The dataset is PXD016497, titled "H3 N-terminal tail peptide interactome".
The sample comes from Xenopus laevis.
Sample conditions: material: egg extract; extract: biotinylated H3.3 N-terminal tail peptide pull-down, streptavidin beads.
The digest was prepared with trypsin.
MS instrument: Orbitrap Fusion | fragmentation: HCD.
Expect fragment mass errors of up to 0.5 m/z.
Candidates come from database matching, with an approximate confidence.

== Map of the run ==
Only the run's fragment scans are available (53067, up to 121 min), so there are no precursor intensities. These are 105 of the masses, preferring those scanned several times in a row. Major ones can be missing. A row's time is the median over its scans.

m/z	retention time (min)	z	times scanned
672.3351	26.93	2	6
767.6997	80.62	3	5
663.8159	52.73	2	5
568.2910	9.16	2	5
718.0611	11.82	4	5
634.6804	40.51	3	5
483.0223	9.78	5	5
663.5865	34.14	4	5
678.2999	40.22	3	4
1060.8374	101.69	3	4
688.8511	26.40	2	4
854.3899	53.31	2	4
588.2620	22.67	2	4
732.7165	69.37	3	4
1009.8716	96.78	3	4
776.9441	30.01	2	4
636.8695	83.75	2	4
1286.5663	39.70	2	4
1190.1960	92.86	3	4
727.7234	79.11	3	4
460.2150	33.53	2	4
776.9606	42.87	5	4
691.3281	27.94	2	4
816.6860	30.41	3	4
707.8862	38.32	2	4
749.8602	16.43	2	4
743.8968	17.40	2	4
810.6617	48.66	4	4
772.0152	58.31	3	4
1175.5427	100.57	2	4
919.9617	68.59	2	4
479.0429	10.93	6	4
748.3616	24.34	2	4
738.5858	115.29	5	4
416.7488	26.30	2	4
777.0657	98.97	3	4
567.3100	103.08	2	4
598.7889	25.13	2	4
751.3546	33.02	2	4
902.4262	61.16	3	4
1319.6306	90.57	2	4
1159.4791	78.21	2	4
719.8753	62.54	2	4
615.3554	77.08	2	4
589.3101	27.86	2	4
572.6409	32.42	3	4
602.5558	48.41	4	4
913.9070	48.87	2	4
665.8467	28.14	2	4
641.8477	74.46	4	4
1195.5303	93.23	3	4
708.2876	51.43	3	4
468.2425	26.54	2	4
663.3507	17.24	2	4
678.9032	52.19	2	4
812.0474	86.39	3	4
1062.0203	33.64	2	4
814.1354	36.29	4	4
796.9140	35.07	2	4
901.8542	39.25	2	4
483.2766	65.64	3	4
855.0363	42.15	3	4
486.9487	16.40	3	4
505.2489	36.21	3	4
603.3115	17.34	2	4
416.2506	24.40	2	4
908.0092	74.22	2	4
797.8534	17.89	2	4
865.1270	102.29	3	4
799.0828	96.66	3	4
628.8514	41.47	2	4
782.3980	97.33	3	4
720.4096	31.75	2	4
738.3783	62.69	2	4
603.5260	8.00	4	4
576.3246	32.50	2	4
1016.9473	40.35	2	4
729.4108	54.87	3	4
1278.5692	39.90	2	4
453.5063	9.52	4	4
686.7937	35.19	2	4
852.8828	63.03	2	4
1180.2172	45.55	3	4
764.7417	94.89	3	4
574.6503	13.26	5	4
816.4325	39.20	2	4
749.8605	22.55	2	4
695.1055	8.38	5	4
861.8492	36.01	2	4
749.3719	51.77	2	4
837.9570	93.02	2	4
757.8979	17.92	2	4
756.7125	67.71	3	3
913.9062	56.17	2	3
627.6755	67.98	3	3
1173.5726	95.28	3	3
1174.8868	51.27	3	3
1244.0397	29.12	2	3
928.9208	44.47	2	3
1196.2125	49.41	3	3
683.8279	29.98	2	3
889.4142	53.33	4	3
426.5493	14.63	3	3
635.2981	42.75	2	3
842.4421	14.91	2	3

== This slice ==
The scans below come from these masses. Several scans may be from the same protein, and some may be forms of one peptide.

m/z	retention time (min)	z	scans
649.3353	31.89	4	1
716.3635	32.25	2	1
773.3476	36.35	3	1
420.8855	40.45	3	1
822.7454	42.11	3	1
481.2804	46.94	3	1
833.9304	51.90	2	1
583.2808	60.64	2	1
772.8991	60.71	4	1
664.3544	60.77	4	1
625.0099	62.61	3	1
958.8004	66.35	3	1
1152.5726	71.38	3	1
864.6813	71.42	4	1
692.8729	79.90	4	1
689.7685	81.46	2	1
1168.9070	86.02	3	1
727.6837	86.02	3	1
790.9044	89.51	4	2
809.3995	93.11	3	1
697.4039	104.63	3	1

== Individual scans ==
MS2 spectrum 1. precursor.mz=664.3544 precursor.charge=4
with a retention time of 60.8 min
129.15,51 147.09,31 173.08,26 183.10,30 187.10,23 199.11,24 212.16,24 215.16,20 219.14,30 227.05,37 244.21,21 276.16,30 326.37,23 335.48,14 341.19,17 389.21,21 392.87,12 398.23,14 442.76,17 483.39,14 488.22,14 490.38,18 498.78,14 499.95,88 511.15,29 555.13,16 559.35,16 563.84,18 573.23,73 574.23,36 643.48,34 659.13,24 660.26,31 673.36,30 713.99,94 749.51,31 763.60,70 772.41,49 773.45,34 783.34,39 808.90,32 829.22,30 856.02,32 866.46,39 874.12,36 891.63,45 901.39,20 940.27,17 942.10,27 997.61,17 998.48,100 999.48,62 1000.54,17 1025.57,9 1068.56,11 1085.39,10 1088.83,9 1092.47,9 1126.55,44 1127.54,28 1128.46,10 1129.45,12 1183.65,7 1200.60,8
Rank 1: NRSNTPITLEGKDVMPEVNAVLEK
Certainty: confident
Other contenders: none found
From: Glucose-6-phosphate isomerase (gpi.L, A0A1L8GL32)
Identified fragments: y1-H2O (129.15); y1 (147.09); y2 (276.16); b3-NH3 (341.19); y3 (389.21); b8 2+ (442.76); y4 (488.22); y5 (559.35); b10 2+ (563.84); b5 (573.23); b5 iso1 (574.23); y6 (673.36); b13 2+ (713.99); b14 2+ (763.60); y7 (772.41); b7 (783.34); b15 2+ or y15 2+ (829.22); y8 (901.39); b17 2+ (942.10); b9 (997.61); y9 (998.48); y9 iso1 (999.48); y20 2+ (1092.47); b10 (1126.55); b10 iso1 (1127.54); y10 (1129.45); b11 (1183.65)

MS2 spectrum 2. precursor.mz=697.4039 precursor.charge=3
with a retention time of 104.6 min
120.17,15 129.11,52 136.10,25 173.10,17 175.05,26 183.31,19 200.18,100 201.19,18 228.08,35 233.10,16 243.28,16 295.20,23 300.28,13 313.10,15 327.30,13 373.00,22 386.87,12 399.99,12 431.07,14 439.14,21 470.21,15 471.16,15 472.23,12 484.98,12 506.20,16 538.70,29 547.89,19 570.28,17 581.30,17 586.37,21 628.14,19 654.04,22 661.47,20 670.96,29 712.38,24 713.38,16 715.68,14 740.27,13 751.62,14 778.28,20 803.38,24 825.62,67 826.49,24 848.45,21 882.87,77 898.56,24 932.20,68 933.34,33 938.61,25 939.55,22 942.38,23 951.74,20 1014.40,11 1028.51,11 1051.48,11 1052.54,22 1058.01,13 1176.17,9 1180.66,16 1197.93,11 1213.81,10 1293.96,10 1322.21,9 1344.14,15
Rank 1: NLVNEEVLKLLIELAHSR
Certainty: confident
Other contenders: none found
From: Glucose-6-phosphate isomerase (gpi.L, A0A1L8GL32)
Identified fragments: y1 (175.05); a2 (200.18); b2 (228.08); b3 (327.30); y4 (470.21); b5 (570.28); y6 (712.38); y14 2+ or y7 (825.62); y15 2+ (882.87); y16 2+ (932.20); y8 (938.61); y9 (1051.48)

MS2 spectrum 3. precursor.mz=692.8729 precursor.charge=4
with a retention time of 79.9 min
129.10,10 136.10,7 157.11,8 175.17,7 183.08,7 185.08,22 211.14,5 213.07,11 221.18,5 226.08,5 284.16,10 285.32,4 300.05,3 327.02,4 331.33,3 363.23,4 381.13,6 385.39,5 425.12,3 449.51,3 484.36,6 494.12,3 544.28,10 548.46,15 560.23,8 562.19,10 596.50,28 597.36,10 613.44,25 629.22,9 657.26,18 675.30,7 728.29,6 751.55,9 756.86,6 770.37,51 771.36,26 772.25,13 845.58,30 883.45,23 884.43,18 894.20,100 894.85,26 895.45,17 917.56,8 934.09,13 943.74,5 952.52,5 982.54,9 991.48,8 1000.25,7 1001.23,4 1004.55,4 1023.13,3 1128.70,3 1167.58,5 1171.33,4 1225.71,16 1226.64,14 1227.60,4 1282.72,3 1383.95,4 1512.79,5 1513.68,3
Rank 1: LPPGEYIIVPSTFEPHKEADFIIR
Certainty: confident
Other contenders: none found
From: Calpain-1 catalytic subunit (capn11.L, Q6PAF2)
Identified fragments: immonium Y (136.10); y1-H2O (157.11); y1 (175.17); a2 (183.08); b2 (211.14); b5 (494.12); y4 (548.46); y15 3+ (596.50); y10 2+ (613.44); a6 or y16 3+ (629.22); b6 (657.26); y12 2+ (751.55); b7 (770.37); b7 iso1 (771.36); y14 2+ (845.58); b8 (883.45); y15 2+ (894.20); y16 2+ (943.74); b9 (982.54); y8 (991.48); y17 2+ (1000.25); y9 (1128.70); y10 (1225.71); y10 iso1 (1226.64)

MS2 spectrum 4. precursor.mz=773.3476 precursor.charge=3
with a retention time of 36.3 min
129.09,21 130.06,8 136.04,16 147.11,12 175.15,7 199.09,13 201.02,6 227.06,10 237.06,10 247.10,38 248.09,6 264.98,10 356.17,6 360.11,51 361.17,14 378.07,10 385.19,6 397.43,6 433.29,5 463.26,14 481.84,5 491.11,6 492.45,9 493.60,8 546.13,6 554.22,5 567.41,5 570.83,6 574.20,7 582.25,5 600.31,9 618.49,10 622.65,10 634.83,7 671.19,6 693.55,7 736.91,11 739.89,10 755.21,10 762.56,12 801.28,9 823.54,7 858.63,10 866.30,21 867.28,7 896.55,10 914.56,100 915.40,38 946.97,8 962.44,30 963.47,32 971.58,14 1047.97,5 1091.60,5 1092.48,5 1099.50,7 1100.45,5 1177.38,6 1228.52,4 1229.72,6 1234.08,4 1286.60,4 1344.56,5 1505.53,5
Rank 1: YTLIPEEEDEHPQEDTSSAK
Certainty: confident
Other contenders: none found
From: Zinc finger CCHC domain-containing protein 17 (zcchc17.L, A0A1L8HE75)
Identified fragments: y1-H2O (129.09); immonium Y (136.04); y1 (147.11); y2-NH3 (201.02); a2 (237.06); y5 2+ or b2-H2O (247.10); b2 (264.98); b3-H2O (360.11); b3-H2O iso1 (361.17); b3 (378.07); y8 2+ (433.29); a4 (463.26); y9 2+ (481.84); b4 (491.11); y13 2+ (736.91); y14 2+ (801.28); y15 2+ (866.30); y16 2+ (914.56); y9 (962.44); b16 2+ (963.47); y10 (1099.50); y10 iso1 (1100.45); y11 (1228.52)

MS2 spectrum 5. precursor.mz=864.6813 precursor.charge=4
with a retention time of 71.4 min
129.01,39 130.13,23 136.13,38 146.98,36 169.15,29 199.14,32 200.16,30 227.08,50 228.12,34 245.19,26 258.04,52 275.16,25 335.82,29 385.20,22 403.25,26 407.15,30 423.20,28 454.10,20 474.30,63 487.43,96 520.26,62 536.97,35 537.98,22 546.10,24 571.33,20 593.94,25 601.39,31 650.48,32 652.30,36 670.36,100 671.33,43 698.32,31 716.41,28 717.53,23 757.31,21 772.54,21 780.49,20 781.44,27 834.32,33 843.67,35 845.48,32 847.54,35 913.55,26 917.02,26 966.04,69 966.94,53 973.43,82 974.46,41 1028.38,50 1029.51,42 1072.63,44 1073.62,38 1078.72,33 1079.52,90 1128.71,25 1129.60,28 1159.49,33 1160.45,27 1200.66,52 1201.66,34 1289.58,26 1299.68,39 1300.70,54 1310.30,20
Rank 1: VAHVLPVEQVQVPEPESSELEMDDQPVAQQK
Certainty: confident
Other contenders: none found
From: Uncharacterized protein LOC735156 isoform X1 (dlgap5.L, A0A8J1LF02)
Identified fragments: y1-H2O (129.01); y1 (146.98); y2 (275.16); y6 2+ (335.82); y3-H2O (385.20); y3 (403.25); b4 (407.15); b8 2+ (423.20); y4 (474.30); b9 2+ (487.43); b5 (520.26); b10 2+ (536.97); b12 2+ (650.48); y6-H2O (652.30); y6 (670.36); y6 iso1 (671.33); b7 (716.41); y7-H2O (780.49); y7-NH3 (781.44); b8 (845.48); y8 (913.55); y17 2+ (966.04); b9 (973.43); b9 iso1 (974.46); y9 (1028.38); y9 iso1 (1029.51); b10 (1072.63); y19 2+ (1078.72); y20 2+ (1128.71); y10 (1159.49); y10 iso1 (1160.45); b11 (1200.66); b11 iso1 (1201.66); b12 (1299.68)

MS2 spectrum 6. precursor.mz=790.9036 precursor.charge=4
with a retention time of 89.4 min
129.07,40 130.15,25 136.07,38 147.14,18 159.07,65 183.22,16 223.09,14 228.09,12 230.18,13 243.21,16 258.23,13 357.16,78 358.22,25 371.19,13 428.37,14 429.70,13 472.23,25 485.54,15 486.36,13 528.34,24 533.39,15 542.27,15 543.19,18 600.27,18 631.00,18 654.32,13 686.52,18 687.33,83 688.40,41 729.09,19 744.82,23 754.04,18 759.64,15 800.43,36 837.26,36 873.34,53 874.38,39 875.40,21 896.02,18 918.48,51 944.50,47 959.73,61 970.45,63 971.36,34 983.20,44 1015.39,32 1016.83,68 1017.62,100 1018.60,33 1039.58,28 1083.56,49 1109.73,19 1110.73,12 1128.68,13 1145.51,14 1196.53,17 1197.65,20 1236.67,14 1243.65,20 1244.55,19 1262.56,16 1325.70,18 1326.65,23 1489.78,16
Rank 1: LGNPTRSEDLIEYGPFKDIAAWSQDPLK
Certainty: confident
Other contenders: none found
From: Dolichyl-diphosphooligosaccharide--protein glycosyltransferase subunit 1 (rpn1.L, Q7ZXV2)
Identified fragments: y1-H2O (129.07); immonium Y (136.07); y1 (147.14); immonium W (159.07); y2-NH3 (243.21); y3 (357.16); y3 iso1 (358.22); b8 2+ (428.37); y4 (472.23); b10 2+ (542.27); y5 (600.27); y12 2+ (686.52); y6 (687.33); y6 iso1 (688.40); b13 2+ (744.82); y15 2+ (837.26); y7 (873.34); y16 2+ (918.48); y8 (944.50); b17 2+ or y25 3+ (959.73); b9 (970.45); b9 iso1 (971.36); y17 2+ (983.20); y9 (1015.39); b18 2+ or y27 3+ (1016.83); y18 2+ (1039.58); b10 (1083.56); y10 (1128.68); b11 (1196.53); y11 (1243.65); b12 (1325.70)

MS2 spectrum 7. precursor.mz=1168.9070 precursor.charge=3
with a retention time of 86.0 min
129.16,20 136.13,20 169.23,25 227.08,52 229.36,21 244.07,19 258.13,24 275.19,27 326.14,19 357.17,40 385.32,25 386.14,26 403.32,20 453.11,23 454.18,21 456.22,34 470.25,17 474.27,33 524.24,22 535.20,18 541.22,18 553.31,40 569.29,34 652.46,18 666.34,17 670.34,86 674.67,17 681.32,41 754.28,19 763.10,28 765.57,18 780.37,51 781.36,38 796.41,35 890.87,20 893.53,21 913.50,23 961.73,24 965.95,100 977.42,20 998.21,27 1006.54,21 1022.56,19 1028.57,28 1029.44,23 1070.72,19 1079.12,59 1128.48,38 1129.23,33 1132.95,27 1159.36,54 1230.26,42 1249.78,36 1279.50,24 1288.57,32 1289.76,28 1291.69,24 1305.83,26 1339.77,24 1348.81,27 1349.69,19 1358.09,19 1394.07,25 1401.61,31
Rank 1: VEQVLPVEQVQVPEPESSELEMDDQPVAQQK
Certainty: confident
Other contenders: none found
From: Uncharacterized protein LOC735156 isoform X1 (dlgap5.L, A0A8J1LF02)
Identified fragments: y2-NH3 (258.13); y2 (275.19); b3 (357.17); y3-NH3 (386.14); y3 (403.32); b4 (456.22); y4 (474.27); b5 (569.29); y6-H2O (652.46); b6 (666.34); y6 (670.34); b7 (765.57); y7-H2O (780.37); y8 (913.50); y17 2+ (965.95); b9 (1022.56); y9 (1028.57); y9 iso1 (1029.44); y19 2+ (1079.12); y20 2+ (1128.48); y10 (1159.36); b22-H2O 2+ (1230.26); b11 (1249.78); y11 (1288.57); y11 iso1 (1289.76); b12 (1348.81); b12 iso1 (1349.69); y12 (1401.61)

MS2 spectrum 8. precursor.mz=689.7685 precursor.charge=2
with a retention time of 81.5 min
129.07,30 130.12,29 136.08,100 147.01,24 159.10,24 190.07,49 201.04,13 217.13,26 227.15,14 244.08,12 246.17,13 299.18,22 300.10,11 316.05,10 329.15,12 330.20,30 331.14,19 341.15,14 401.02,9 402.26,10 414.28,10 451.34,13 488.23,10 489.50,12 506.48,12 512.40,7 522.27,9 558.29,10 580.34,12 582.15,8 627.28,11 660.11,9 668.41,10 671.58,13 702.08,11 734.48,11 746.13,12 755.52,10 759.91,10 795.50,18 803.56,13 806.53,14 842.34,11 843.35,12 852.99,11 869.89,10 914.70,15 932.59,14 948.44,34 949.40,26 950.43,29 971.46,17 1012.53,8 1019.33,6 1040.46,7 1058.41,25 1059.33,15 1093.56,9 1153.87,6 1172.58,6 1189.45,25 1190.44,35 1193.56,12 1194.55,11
Rank 1: (ac)-M(ox)MSEFDEFER
Certainty: probable
Other contenders: none found
From: Splicing factor U2AF subunit (u2af2.S, A0A1L8FGS2)
Identified fragments: b1 (190.07); y3 (451.34); y4 (580.34); y6 (842.34); y7 (971.46); y8-H2O (1040.46); y8 (1058.41); y8 iso1 (1059.33); y9-NH3 (1172.58); y9 (1189.45)

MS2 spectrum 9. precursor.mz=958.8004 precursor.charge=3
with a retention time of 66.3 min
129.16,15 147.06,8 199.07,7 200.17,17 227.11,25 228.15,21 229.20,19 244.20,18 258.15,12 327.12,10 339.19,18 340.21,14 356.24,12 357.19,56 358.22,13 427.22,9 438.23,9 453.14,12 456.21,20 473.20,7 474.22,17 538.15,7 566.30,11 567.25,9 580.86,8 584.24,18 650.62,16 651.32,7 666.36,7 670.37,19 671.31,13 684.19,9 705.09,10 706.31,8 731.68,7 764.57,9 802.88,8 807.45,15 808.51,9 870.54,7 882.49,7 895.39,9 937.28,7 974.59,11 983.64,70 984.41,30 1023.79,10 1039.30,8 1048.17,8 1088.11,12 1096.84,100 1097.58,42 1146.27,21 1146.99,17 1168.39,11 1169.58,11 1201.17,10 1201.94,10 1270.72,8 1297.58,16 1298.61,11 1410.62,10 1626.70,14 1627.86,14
Rank 1: VEQVQVPEPEISELEMDDHPVAQQK
Certainty: confident
Other contenders: none found
From: Uncharacterized protein LOC735156 isoform X1 (dlgap5.L, A0A8J1LF02)
Identified fragments: y1 (147.06); y2-NH3 (258.15); b3-H2O (339.19); b3 (357.19); b3 iso1 (358.22); b4-H2O (438.23); b4 (456.21); y4 (474.22); b5-H2O (566.30); y15 3+ (580.86); b5 (584.24); b6-NH3 (666.36); y6 (670.37); y19 3+ (731.68); y20 3+ (764.57); y7 (807.45); y7 iso1 (808.51); y15 2+ (870.54); y17-H2O 2+ (974.59); y17 2+ (983.64); y18 2+ (1048.17); y19 2+ (1096.84); y20 2+ (1146.27); y10 (1168.39); b21 2+ or y21-H2O 2+ (1201.17); y11 (1297.58); y11 iso1 (1298.61); y12 (1410.62); y14 (1626.70); y14 iso1 (1627.86)

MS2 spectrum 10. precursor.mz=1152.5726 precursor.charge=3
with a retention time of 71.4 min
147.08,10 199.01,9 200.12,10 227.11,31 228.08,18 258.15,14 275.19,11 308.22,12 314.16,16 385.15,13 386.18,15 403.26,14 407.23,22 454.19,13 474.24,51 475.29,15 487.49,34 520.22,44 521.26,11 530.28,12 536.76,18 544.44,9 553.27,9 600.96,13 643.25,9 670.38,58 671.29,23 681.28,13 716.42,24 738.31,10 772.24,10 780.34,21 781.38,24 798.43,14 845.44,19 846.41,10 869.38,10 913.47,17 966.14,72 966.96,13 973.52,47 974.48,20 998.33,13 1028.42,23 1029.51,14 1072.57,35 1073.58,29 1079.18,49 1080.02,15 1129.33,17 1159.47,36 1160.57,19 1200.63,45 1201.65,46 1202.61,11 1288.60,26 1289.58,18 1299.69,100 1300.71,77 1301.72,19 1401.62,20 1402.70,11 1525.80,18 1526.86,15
The same neutral mass as scan 5, at another charge and at about the same time. The peaks in common include scan 5's y3, y4, y6, y8, y9, y10, y17 2+ and y19 2+.
Rank 1: VAHVLPVEQVQVPEPESSELEMDDQPVAQQK
Certainty: confident
Other contenders: none found
From: Uncharacterized protein LOC735156 isoform X1 (dlgap5.L, A0A8J1LF02)
Identified fragments: y1 (147.08); y2-NH3 (258.15); y2 (275.19); b3 (308.22); y3-H2O (385.15); y3-NH3 (386.18); y3 (403.26); b4 (407.23); y4 (474.24); y4 iso1 (475.29); b9 2+ (487.49); b5 (520.22); b5 iso1 (521.26); b10 2+ (536.76); b11 2+ (600.96); y6 (670.38); y6 iso1 (671.29); b7 (716.42); y7-H2O (780.34); y7-NH3 (781.38); y7 (798.43); b8 (845.44); b8 iso1 (846.41); y8 (913.47); y17 2+ (966.14); b9 (973.52); b9 iso1 (974.48); y9 (1028.42); y9 iso1 (1029.51); b10 (1072.57); b10 iso1 (1073.58); y19 2+ (1079.18); y10 (1159.47); y10 iso1 (1160.57); b11 (1200.63); y11 (1288.60); y11 iso1 (1289.58); b12 (1299.69); b12 iso1 (1300.71); y12 (1401.62); y12 iso1 (1402.70); b14 (1525.80); b14 iso1 (1526.86)

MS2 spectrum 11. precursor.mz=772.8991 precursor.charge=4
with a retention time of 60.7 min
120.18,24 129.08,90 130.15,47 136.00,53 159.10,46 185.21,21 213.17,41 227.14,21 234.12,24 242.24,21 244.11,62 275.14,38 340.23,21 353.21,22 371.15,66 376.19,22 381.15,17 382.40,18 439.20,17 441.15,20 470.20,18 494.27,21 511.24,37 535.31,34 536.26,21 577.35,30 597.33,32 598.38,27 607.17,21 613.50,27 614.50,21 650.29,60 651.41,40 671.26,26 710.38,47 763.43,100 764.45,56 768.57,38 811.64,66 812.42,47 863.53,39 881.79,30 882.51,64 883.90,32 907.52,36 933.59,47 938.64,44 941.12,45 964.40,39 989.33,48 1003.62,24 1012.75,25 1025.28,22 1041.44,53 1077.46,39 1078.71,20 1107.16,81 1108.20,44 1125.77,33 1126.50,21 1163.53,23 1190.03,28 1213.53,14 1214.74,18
Rank 1: KIEPELESDATITSHDSSTNGLIDFIKK
Certainty: confident
Other contenders: none found
From: Glucose-6-phosphate isomerase (gpi.L, A0A1L8GL32)
Identified fragments: immonium F (120.18); y1-H2O (129.08); b2 (242.24); y2 (275.14); b3-H2O (353.21); b3 (371.15); y6 2+ (382.40); y7 2+ (439.20); y4 (535.31); b5 (597.33); b11 2+ (607.17); y5 (650.29); b6 (710.38); y6 (763.43); y6 iso1 (764.45); prec-H2O 4+ (768.57); y16 2+ (881.79); b16 2+ (883.90); y8 (933.59); y17 2+ (938.64); y18 2+ (989.33); b9 (1041.44); b21 2+ (1107.16); y21 2+ (1125.77); b22 2+ (1163.53); y22 2+ (1190.03); b11 (1213.53)

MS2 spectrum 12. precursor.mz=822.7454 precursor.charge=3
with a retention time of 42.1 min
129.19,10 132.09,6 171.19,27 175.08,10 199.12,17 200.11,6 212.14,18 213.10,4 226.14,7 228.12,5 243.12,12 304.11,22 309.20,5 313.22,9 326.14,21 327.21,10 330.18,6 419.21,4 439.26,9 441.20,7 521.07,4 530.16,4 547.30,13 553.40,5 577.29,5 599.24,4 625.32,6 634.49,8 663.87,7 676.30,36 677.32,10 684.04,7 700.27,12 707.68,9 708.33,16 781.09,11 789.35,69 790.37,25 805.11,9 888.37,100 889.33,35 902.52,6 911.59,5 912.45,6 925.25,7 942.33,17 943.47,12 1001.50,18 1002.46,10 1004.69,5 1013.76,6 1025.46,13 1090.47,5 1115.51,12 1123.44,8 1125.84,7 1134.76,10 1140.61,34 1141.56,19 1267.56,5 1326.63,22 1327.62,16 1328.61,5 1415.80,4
Rank 1: VVNQGNGKDLDPNNIVLEQDER
Certainty: confident
Other contenders: none found
From: Zinc finger CCHC domain-containing protein 17 (zcchc17.L, A0A1L8HE75)
Identified fragments: a2 (171.19); y1 (175.08); b2 (199.12); y2 (304.11); b3 (313.22); y3 (419.21); b4 (441.20); y4-NH3 (530.16); y4 (547.30); y11 2+ (663.87); y5 (676.30); y5 iso1 (677.32); b15-H2O 2+ (781.09); y6 (789.35); y6 iso1 (790.37); y7 (888.37); y7 iso1 (889.33); b9 (912.45); y8 (1001.50); y8 iso1 (1002.46); y18 2+ (1013.76); b10 (1025.46); y9 (1115.51); b11-NH3 (1123.44); y20 2+ (1134.76); b11 (1140.61); b11 iso1 (1141.56); y11 (1326.63); y11 iso1 (1327.62)

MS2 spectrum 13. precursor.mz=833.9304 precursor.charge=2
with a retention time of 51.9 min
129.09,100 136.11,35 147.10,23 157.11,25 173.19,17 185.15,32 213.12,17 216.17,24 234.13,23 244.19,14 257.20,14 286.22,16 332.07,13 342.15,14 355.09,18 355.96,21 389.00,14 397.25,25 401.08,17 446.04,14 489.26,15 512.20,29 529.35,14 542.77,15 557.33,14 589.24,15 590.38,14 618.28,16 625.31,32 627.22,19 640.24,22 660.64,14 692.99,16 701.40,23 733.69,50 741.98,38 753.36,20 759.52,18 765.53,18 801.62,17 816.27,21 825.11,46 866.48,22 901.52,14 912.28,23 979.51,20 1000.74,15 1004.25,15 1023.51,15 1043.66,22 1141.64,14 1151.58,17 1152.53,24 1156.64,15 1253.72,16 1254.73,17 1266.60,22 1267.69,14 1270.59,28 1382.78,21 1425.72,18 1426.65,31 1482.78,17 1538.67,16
Rank 1: KLATDDGDILLDYSK
Certainty: confident
Other contenders: none found
From: Glucose-6-phosphate isomerase (gpi.L, A0A1L8GL32)
Identified fragments: y1-H2O (129.09); immonium Y (136.11); y1 (147.10); y2-H2O (216.17); y2 (234.13); b4-NH3 or y3 (397.25); y4 (512.20); b5 (529.35); y5 (625.31); b6-NH3 or y11 2+ (627.22); b7 (701.40); b8 (816.27); prec-H2O 2+ (825.11); y9 (1023.51); b12 (1270.59); y13 (1425.72); y14 (1538.67)

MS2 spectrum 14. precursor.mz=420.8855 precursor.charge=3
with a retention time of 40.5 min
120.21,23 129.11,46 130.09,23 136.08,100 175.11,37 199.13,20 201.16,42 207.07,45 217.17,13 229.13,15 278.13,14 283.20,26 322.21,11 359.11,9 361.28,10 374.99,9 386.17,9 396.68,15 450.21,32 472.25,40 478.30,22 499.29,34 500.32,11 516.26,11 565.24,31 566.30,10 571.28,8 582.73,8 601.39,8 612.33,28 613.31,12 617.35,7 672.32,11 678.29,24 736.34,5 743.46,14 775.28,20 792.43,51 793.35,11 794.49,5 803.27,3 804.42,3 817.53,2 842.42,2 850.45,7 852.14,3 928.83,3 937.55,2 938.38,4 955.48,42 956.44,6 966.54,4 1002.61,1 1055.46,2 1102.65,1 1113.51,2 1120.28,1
Rank 1: ASFYNLDKFR
Certainty: confident
Other contenders: none found
From: Splicing factor 45 (MGC84102, Q3KQE6)
Identified fragments: immonium F (120.21); immonium Y (136.08); y1 (175.11); a3 (278.13); b5-H2O 2+ or y4 2+ (283.20); y2 (322.21); y6 2+ (396.68); y3 (450.21); y7 2+ (478.30); y4 (565.24); y4 iso1 (566.30); y5 or b6-H2O (678.29); y6 (792.43); y7-NH3 (938.38); y7 (955.48); y7 iso1 (956.44); y8 (1102.65)

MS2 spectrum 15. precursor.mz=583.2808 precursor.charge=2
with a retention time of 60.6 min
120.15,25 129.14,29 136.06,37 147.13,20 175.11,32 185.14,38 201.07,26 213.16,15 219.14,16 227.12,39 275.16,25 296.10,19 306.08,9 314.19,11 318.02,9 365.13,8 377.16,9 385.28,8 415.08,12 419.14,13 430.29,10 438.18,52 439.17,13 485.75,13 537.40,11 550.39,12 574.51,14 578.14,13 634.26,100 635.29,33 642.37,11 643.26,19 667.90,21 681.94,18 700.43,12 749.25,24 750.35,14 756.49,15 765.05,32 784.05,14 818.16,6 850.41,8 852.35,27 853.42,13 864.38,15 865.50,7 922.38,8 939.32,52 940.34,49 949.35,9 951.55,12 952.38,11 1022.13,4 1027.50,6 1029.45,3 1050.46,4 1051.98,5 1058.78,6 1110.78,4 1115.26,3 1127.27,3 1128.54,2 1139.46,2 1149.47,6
Rank 1: (ac)-ALSCDPVYQK
Certainty: confident
Other contenders: none found
From: Glucose-6-phosphate isomerase (gpi.L, A0A1L8GL32)
Identified fragments: immonium Y (136.06); y1 (147.13); b2 (227.12); y2 (275.16); b3-H2O (296.10); b3 (314.19); y3 (438.18); y3 iso1 (439.17); y4 (537.40); prec-H2O 2+ (574.51); y5 (634.26); y5 iso1 (635.29); y6 (749.25); y6 iso1 (750.35); y7 (852.35); y7 iso1 (853.42); y8-NH3 (922.38); y8 (939.32)

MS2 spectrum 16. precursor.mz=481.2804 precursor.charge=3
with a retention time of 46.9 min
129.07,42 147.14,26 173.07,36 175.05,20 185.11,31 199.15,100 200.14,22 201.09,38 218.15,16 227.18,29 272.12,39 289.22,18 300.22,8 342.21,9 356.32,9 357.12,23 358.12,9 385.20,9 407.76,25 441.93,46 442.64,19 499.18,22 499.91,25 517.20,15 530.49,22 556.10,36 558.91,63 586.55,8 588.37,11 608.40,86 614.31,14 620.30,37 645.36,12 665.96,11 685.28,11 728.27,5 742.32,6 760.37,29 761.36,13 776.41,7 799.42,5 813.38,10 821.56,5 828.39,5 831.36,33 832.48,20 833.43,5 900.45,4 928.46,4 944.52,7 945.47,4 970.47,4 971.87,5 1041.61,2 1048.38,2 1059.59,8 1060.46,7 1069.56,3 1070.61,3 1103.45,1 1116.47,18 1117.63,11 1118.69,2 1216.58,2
Rank 1: IIVGDLADKVEAAK
Certainty: confident
Other contenders: none found
From: Splicing factor 45 (MGC84102, Q3KQE6)
Identified fragments: y1-H2O (129.07); y1 (147.14); a2 (199.15); y2-NH3 (201.09); y2 (218.15); b2 (227.18); y3-NH3 or y8-H2O 3+ (272.12); y3 (289.22); b7 2+ (342.21); y5 (517.20); y10 2+ (530.49); y11 2+ (558.91); y12 2+ (608.40); y6 (645.36); y7-H2O (742.32); y7 (760.37); y7 iso1 (761.36); y8 (831.36); y8 iso1 (832.48); y9 (944.52); y9 iso1 (945.47); y10-H2O (1041.61); y10 (1059.59); y10 iso1 (1060.46); y11 (1116.47); y11 iso1 (1117.63)

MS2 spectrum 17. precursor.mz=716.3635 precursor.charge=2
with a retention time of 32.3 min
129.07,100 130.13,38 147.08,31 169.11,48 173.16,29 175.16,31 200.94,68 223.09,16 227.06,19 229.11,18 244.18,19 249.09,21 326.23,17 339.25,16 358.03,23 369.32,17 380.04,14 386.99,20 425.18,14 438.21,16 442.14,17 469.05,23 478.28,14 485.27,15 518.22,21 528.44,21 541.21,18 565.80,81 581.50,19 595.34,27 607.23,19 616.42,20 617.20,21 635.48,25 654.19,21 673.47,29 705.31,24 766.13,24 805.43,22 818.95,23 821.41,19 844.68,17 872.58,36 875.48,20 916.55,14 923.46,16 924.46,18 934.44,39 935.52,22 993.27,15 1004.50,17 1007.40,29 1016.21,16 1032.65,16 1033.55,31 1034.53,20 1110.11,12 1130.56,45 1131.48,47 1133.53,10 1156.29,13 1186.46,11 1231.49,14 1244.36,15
Rank 1: AETPVESTVIEEK
Certainty: confident
Other contenders: none found
From: Pre-mRNA-processing factor 40 homolog A (prpf40a.L, A0A8J1LU25)
Identified fragments: y1-H2O (129.07); y1 (147.08); a2 (173.16); b2 (200.94); y4 (518.22); y10 2+ (565.80); y11 2+ (616.42); y5 (617.20); y7 (805.43); y8 (934.44); y8 iso1 (935.52); y9 (1033.55); y9 iso1 (1034.53); y10 (1130.56); y11 (1231.49)

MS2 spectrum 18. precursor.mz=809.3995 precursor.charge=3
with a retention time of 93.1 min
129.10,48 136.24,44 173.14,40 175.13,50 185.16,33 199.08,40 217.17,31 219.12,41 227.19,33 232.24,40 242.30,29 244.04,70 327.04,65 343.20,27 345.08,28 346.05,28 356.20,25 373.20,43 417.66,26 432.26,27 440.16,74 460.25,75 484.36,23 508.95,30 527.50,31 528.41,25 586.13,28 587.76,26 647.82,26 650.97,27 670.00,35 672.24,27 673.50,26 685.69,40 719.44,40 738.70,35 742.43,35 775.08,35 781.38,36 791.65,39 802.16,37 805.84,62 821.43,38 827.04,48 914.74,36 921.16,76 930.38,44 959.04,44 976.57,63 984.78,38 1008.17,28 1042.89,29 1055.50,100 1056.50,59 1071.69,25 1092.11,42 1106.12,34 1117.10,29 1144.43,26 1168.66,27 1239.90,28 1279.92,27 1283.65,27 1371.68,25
Rank 1: DQTIQDELLSDLPHGPLSEYR
Certainty: confident
Other contenders: none found
From: Acyl-coenzyme A oxidase (acox3.L, A0A1L8HT72)
Identified fragments: immonium Y (136.24); y1 (175.13); b2 (244.04); b3 (345.08); b5 (586.13); y12 2+ (685.69); y13 2+ (742.43); y7 (821.43); y16 2+ (921.16); y17 2+ (984.78); y9 (1055.50); y19 2+ (1092.11); y10 (1168.66); y11 (1283.65); b12 (1371.68)

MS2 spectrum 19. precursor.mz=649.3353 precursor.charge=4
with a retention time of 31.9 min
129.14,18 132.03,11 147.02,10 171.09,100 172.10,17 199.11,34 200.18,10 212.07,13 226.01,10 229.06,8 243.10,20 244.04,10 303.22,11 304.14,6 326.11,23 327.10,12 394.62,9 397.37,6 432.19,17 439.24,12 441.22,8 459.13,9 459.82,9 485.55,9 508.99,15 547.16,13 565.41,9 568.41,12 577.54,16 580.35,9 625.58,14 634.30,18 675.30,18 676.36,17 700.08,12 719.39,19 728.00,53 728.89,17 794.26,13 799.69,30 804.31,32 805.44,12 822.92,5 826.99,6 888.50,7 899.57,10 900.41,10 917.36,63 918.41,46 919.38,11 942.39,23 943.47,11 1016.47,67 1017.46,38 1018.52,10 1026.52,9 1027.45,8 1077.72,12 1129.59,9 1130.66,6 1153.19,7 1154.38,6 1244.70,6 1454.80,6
Against scan 12, this peptide measures about 128.10 Da heavier. Shared peaks include scan 12's b2 and b4. Shifted by that mass: scan 12's y1 to 303.22 (y2 here), y2 to 432.19 (y3 here), y3 to 547.16 (y4 here), y4 to 675.30 (y5 here), y5 to 804.31 (y6 here).
Rank 1: VVNQGNGKDLDPNNIVLEQDERK
Certainty: confident
Other contenders: none found
From: Zinc finger CCHC domain-containing protein 17 (zcchc17.L, A0A1L8HE75)
Identified fragments: y1-H2O (129.14); y1 (147.02); a2 (171.09); b2 (199.11); y2 (303.22); y3 (432.19); b4 (441.22); y7 2+ (459.13); y12 3+ (485.55); y8 2+ (508.99); y4 (547.16); y9 2+ (565.41); y5 (675.30); y12 2+ (728.00); y21 3+ (799.69); y6 (804.31); y6 iso1 (805.44); y15 2+ (899.57); y7-NH3 (900.41); y7 (917.36); y7 iso1 (918.41); y8 (1016.47); y8 iso1 (1017.46); y19 2+ (1077.72); y9 (1129.59); y9 iso1 (1130.66); y12 (1454.80)

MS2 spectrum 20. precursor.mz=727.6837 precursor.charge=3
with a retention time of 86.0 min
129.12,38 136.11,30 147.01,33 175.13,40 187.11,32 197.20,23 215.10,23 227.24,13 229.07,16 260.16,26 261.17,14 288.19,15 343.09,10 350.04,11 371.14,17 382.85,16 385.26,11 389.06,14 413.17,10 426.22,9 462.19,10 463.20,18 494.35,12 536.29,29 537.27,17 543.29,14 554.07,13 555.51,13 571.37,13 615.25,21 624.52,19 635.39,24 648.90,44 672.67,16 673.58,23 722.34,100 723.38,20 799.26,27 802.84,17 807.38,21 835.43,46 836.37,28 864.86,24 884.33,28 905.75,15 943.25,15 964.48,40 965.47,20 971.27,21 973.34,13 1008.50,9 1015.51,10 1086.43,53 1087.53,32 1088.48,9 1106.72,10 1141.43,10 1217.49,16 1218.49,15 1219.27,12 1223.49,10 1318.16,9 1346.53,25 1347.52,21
Rank 1: AMFQHLAGDDMEISVFELK
Certainty: confident
Other contenders: none found
From: Calpain-1 catalytic subunit (capn11.L, Q6PAF2)
Identified fragments: y1-H2O (129.12); y1 (147.01); a2 (175.13); y2 (260.16); b3 (350.04); y3-H2O (371.14); y3 (389.06); y4 (536.29); b5 (615.25); y5 (635.39); y6 (722.34); y6 iso1 (723.38); b7 (799.26); y7 (835.43); y7 iso1 (836.37); y8 (964.48); y8 iso1 (965.47); b9 (971.27); b10 (1086.43); b10 iso1 (1087.53); b11 (1217.49); b11 iso1 (1218.49); b12 (1346.53); b12 iso1 (1347.52)

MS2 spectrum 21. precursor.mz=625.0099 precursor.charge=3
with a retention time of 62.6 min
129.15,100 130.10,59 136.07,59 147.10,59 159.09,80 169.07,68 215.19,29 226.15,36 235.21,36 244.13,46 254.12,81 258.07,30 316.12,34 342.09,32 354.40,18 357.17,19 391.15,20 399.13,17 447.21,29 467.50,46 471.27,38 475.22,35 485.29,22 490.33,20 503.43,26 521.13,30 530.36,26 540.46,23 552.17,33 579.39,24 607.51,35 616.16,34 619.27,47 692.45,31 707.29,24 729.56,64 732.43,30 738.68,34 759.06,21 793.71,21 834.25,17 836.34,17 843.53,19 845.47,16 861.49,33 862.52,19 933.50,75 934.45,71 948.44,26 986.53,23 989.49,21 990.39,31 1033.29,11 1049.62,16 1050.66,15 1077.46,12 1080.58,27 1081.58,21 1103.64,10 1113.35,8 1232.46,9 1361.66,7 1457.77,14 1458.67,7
Rank 1: WTKPKELEELEVMIK
Certainty: confident
Other contenders: none found
From: Pre-mRNA-processing factor 40 homolog A (prpf40a.L, A0A8J1LU25)
Identified fragments: y1-H2O (129.15); y1 (147.10); immonium W (159.09); y3 (391.15); b3-NH3 (399.13); a4 (485.29); y4 (490.33); y9 2+ (552.17); y5 (619.27); b11 2+ (692.45); y12 2+ (729.56); y6 (732.43); y13 2+ (793.71); y7 (861.49); y7 iso1 (862.52); y8 (990.39); y9 (1103.64); y10 (1232.46); y12 (1457.77); y12 iso1 (1458.67)

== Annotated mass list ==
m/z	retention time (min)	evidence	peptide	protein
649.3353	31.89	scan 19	VVNQGNGKDLDPNNIVLEQDERK	zcchc17.L
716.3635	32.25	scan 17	AETPVESTVIEEK	prpf40a.L
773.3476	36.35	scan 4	YTLIPEEEDEHPQEDTSSAK	zcchc17.L
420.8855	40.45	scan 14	ASFYNLDKFR	Splicing factor 45 (Q3KQE6)
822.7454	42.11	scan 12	VVNQGNGKDLDPNNIVLEQDER	zcchc17.L
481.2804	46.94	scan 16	IIVGDLADKVEAAK	Splicing factor 45 (Q3KQE6)
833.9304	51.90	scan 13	KLATDDGDILLDYSK	gpi.L
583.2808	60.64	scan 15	(ac)-ALSCDPVYQK	gpi.L
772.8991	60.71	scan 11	KIEPELESDATITSHDSSTNGLIDFIKK	gpi.L
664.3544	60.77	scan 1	NRSNTPITLEGKDVMPEVNAVLEK	gpi.L
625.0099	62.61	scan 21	WTKPKELEELEVMIK	prpf40a.L
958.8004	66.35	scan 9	VEQVQVPEPEISELEMDDHPVAQQK	dlgap5.L
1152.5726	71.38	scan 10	VAHVLPVEQVQVPEPESSELEMDDQPVAQQK	dlgap5.L
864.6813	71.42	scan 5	VAHVLPVEQVQVPEPESSELEMDDQPVAQQK	dlgap5.L
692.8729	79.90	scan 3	LPPGEYIIVPSTFEPHKEADFIIR	capn11.L
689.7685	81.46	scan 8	(ac)-M(ox)MSEFDEFER	u2af2.S
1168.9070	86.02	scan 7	VEQVLPVEQVQVPEPESSELEMDDQPVAQQK	dlgap5.L
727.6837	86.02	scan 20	AMFQHLAGDDMEISVFELK	capn11.L
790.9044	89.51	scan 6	LGNPTRSEDLIEYGPFKDIAAWSQDPLK	rpn1.L
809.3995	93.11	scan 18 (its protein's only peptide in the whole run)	DQTIQDELLSDLPHGPLSEYR	acox3.L (rests on one peptide)
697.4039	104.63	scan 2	NLVNEEVLKLLIELAHSR	gpi.L

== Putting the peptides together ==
- Scans 1, 2, 11, 13 and 15: 5 peptides of Glucose-6-phosphate isomerase (gpi.L, A0A1L8GL32). These scans cover residues 2-11, 42-74, 104-127 and 523-550 of its 553 residues.
- Scans 3 and 20: 2 peptides of Calpain-1 catalytic subunit (capn11.L, Q6PAF2). These scans cover residues 480-503 and 540-558 of its 704 residues.
- Scans 4, 12 and 19: 3 peptides of Zinc finger CCHC domain-containing protein 17 (zcchc17.L, A0A1L8HE75). These scans cover residues 81-103 and 147-166 of its 237 residues.
- Scans 5, 7, 9 and 10: 3 peptides of Uncharacterized protein LOC735156 isoform X1 (dlgap5.L, A0A8J1LF02). These scans cover residues 708-738, 801-831 and 900-924 of its 1599 residues.
- Scans 14 and 16: 2 peptides of Splicing factor 45 (MGC84102, Q3KQE6). These scans cover residues 277-290 and 385-394 of its 400 residues.
- Scans 17 and 21: 2 peptides of Pre-mRNA-processing factor 40 homolog A (prpf40a.L, A0A8J1LU25). These scans cover residues 218-232 and 318-330 of its 920 residues.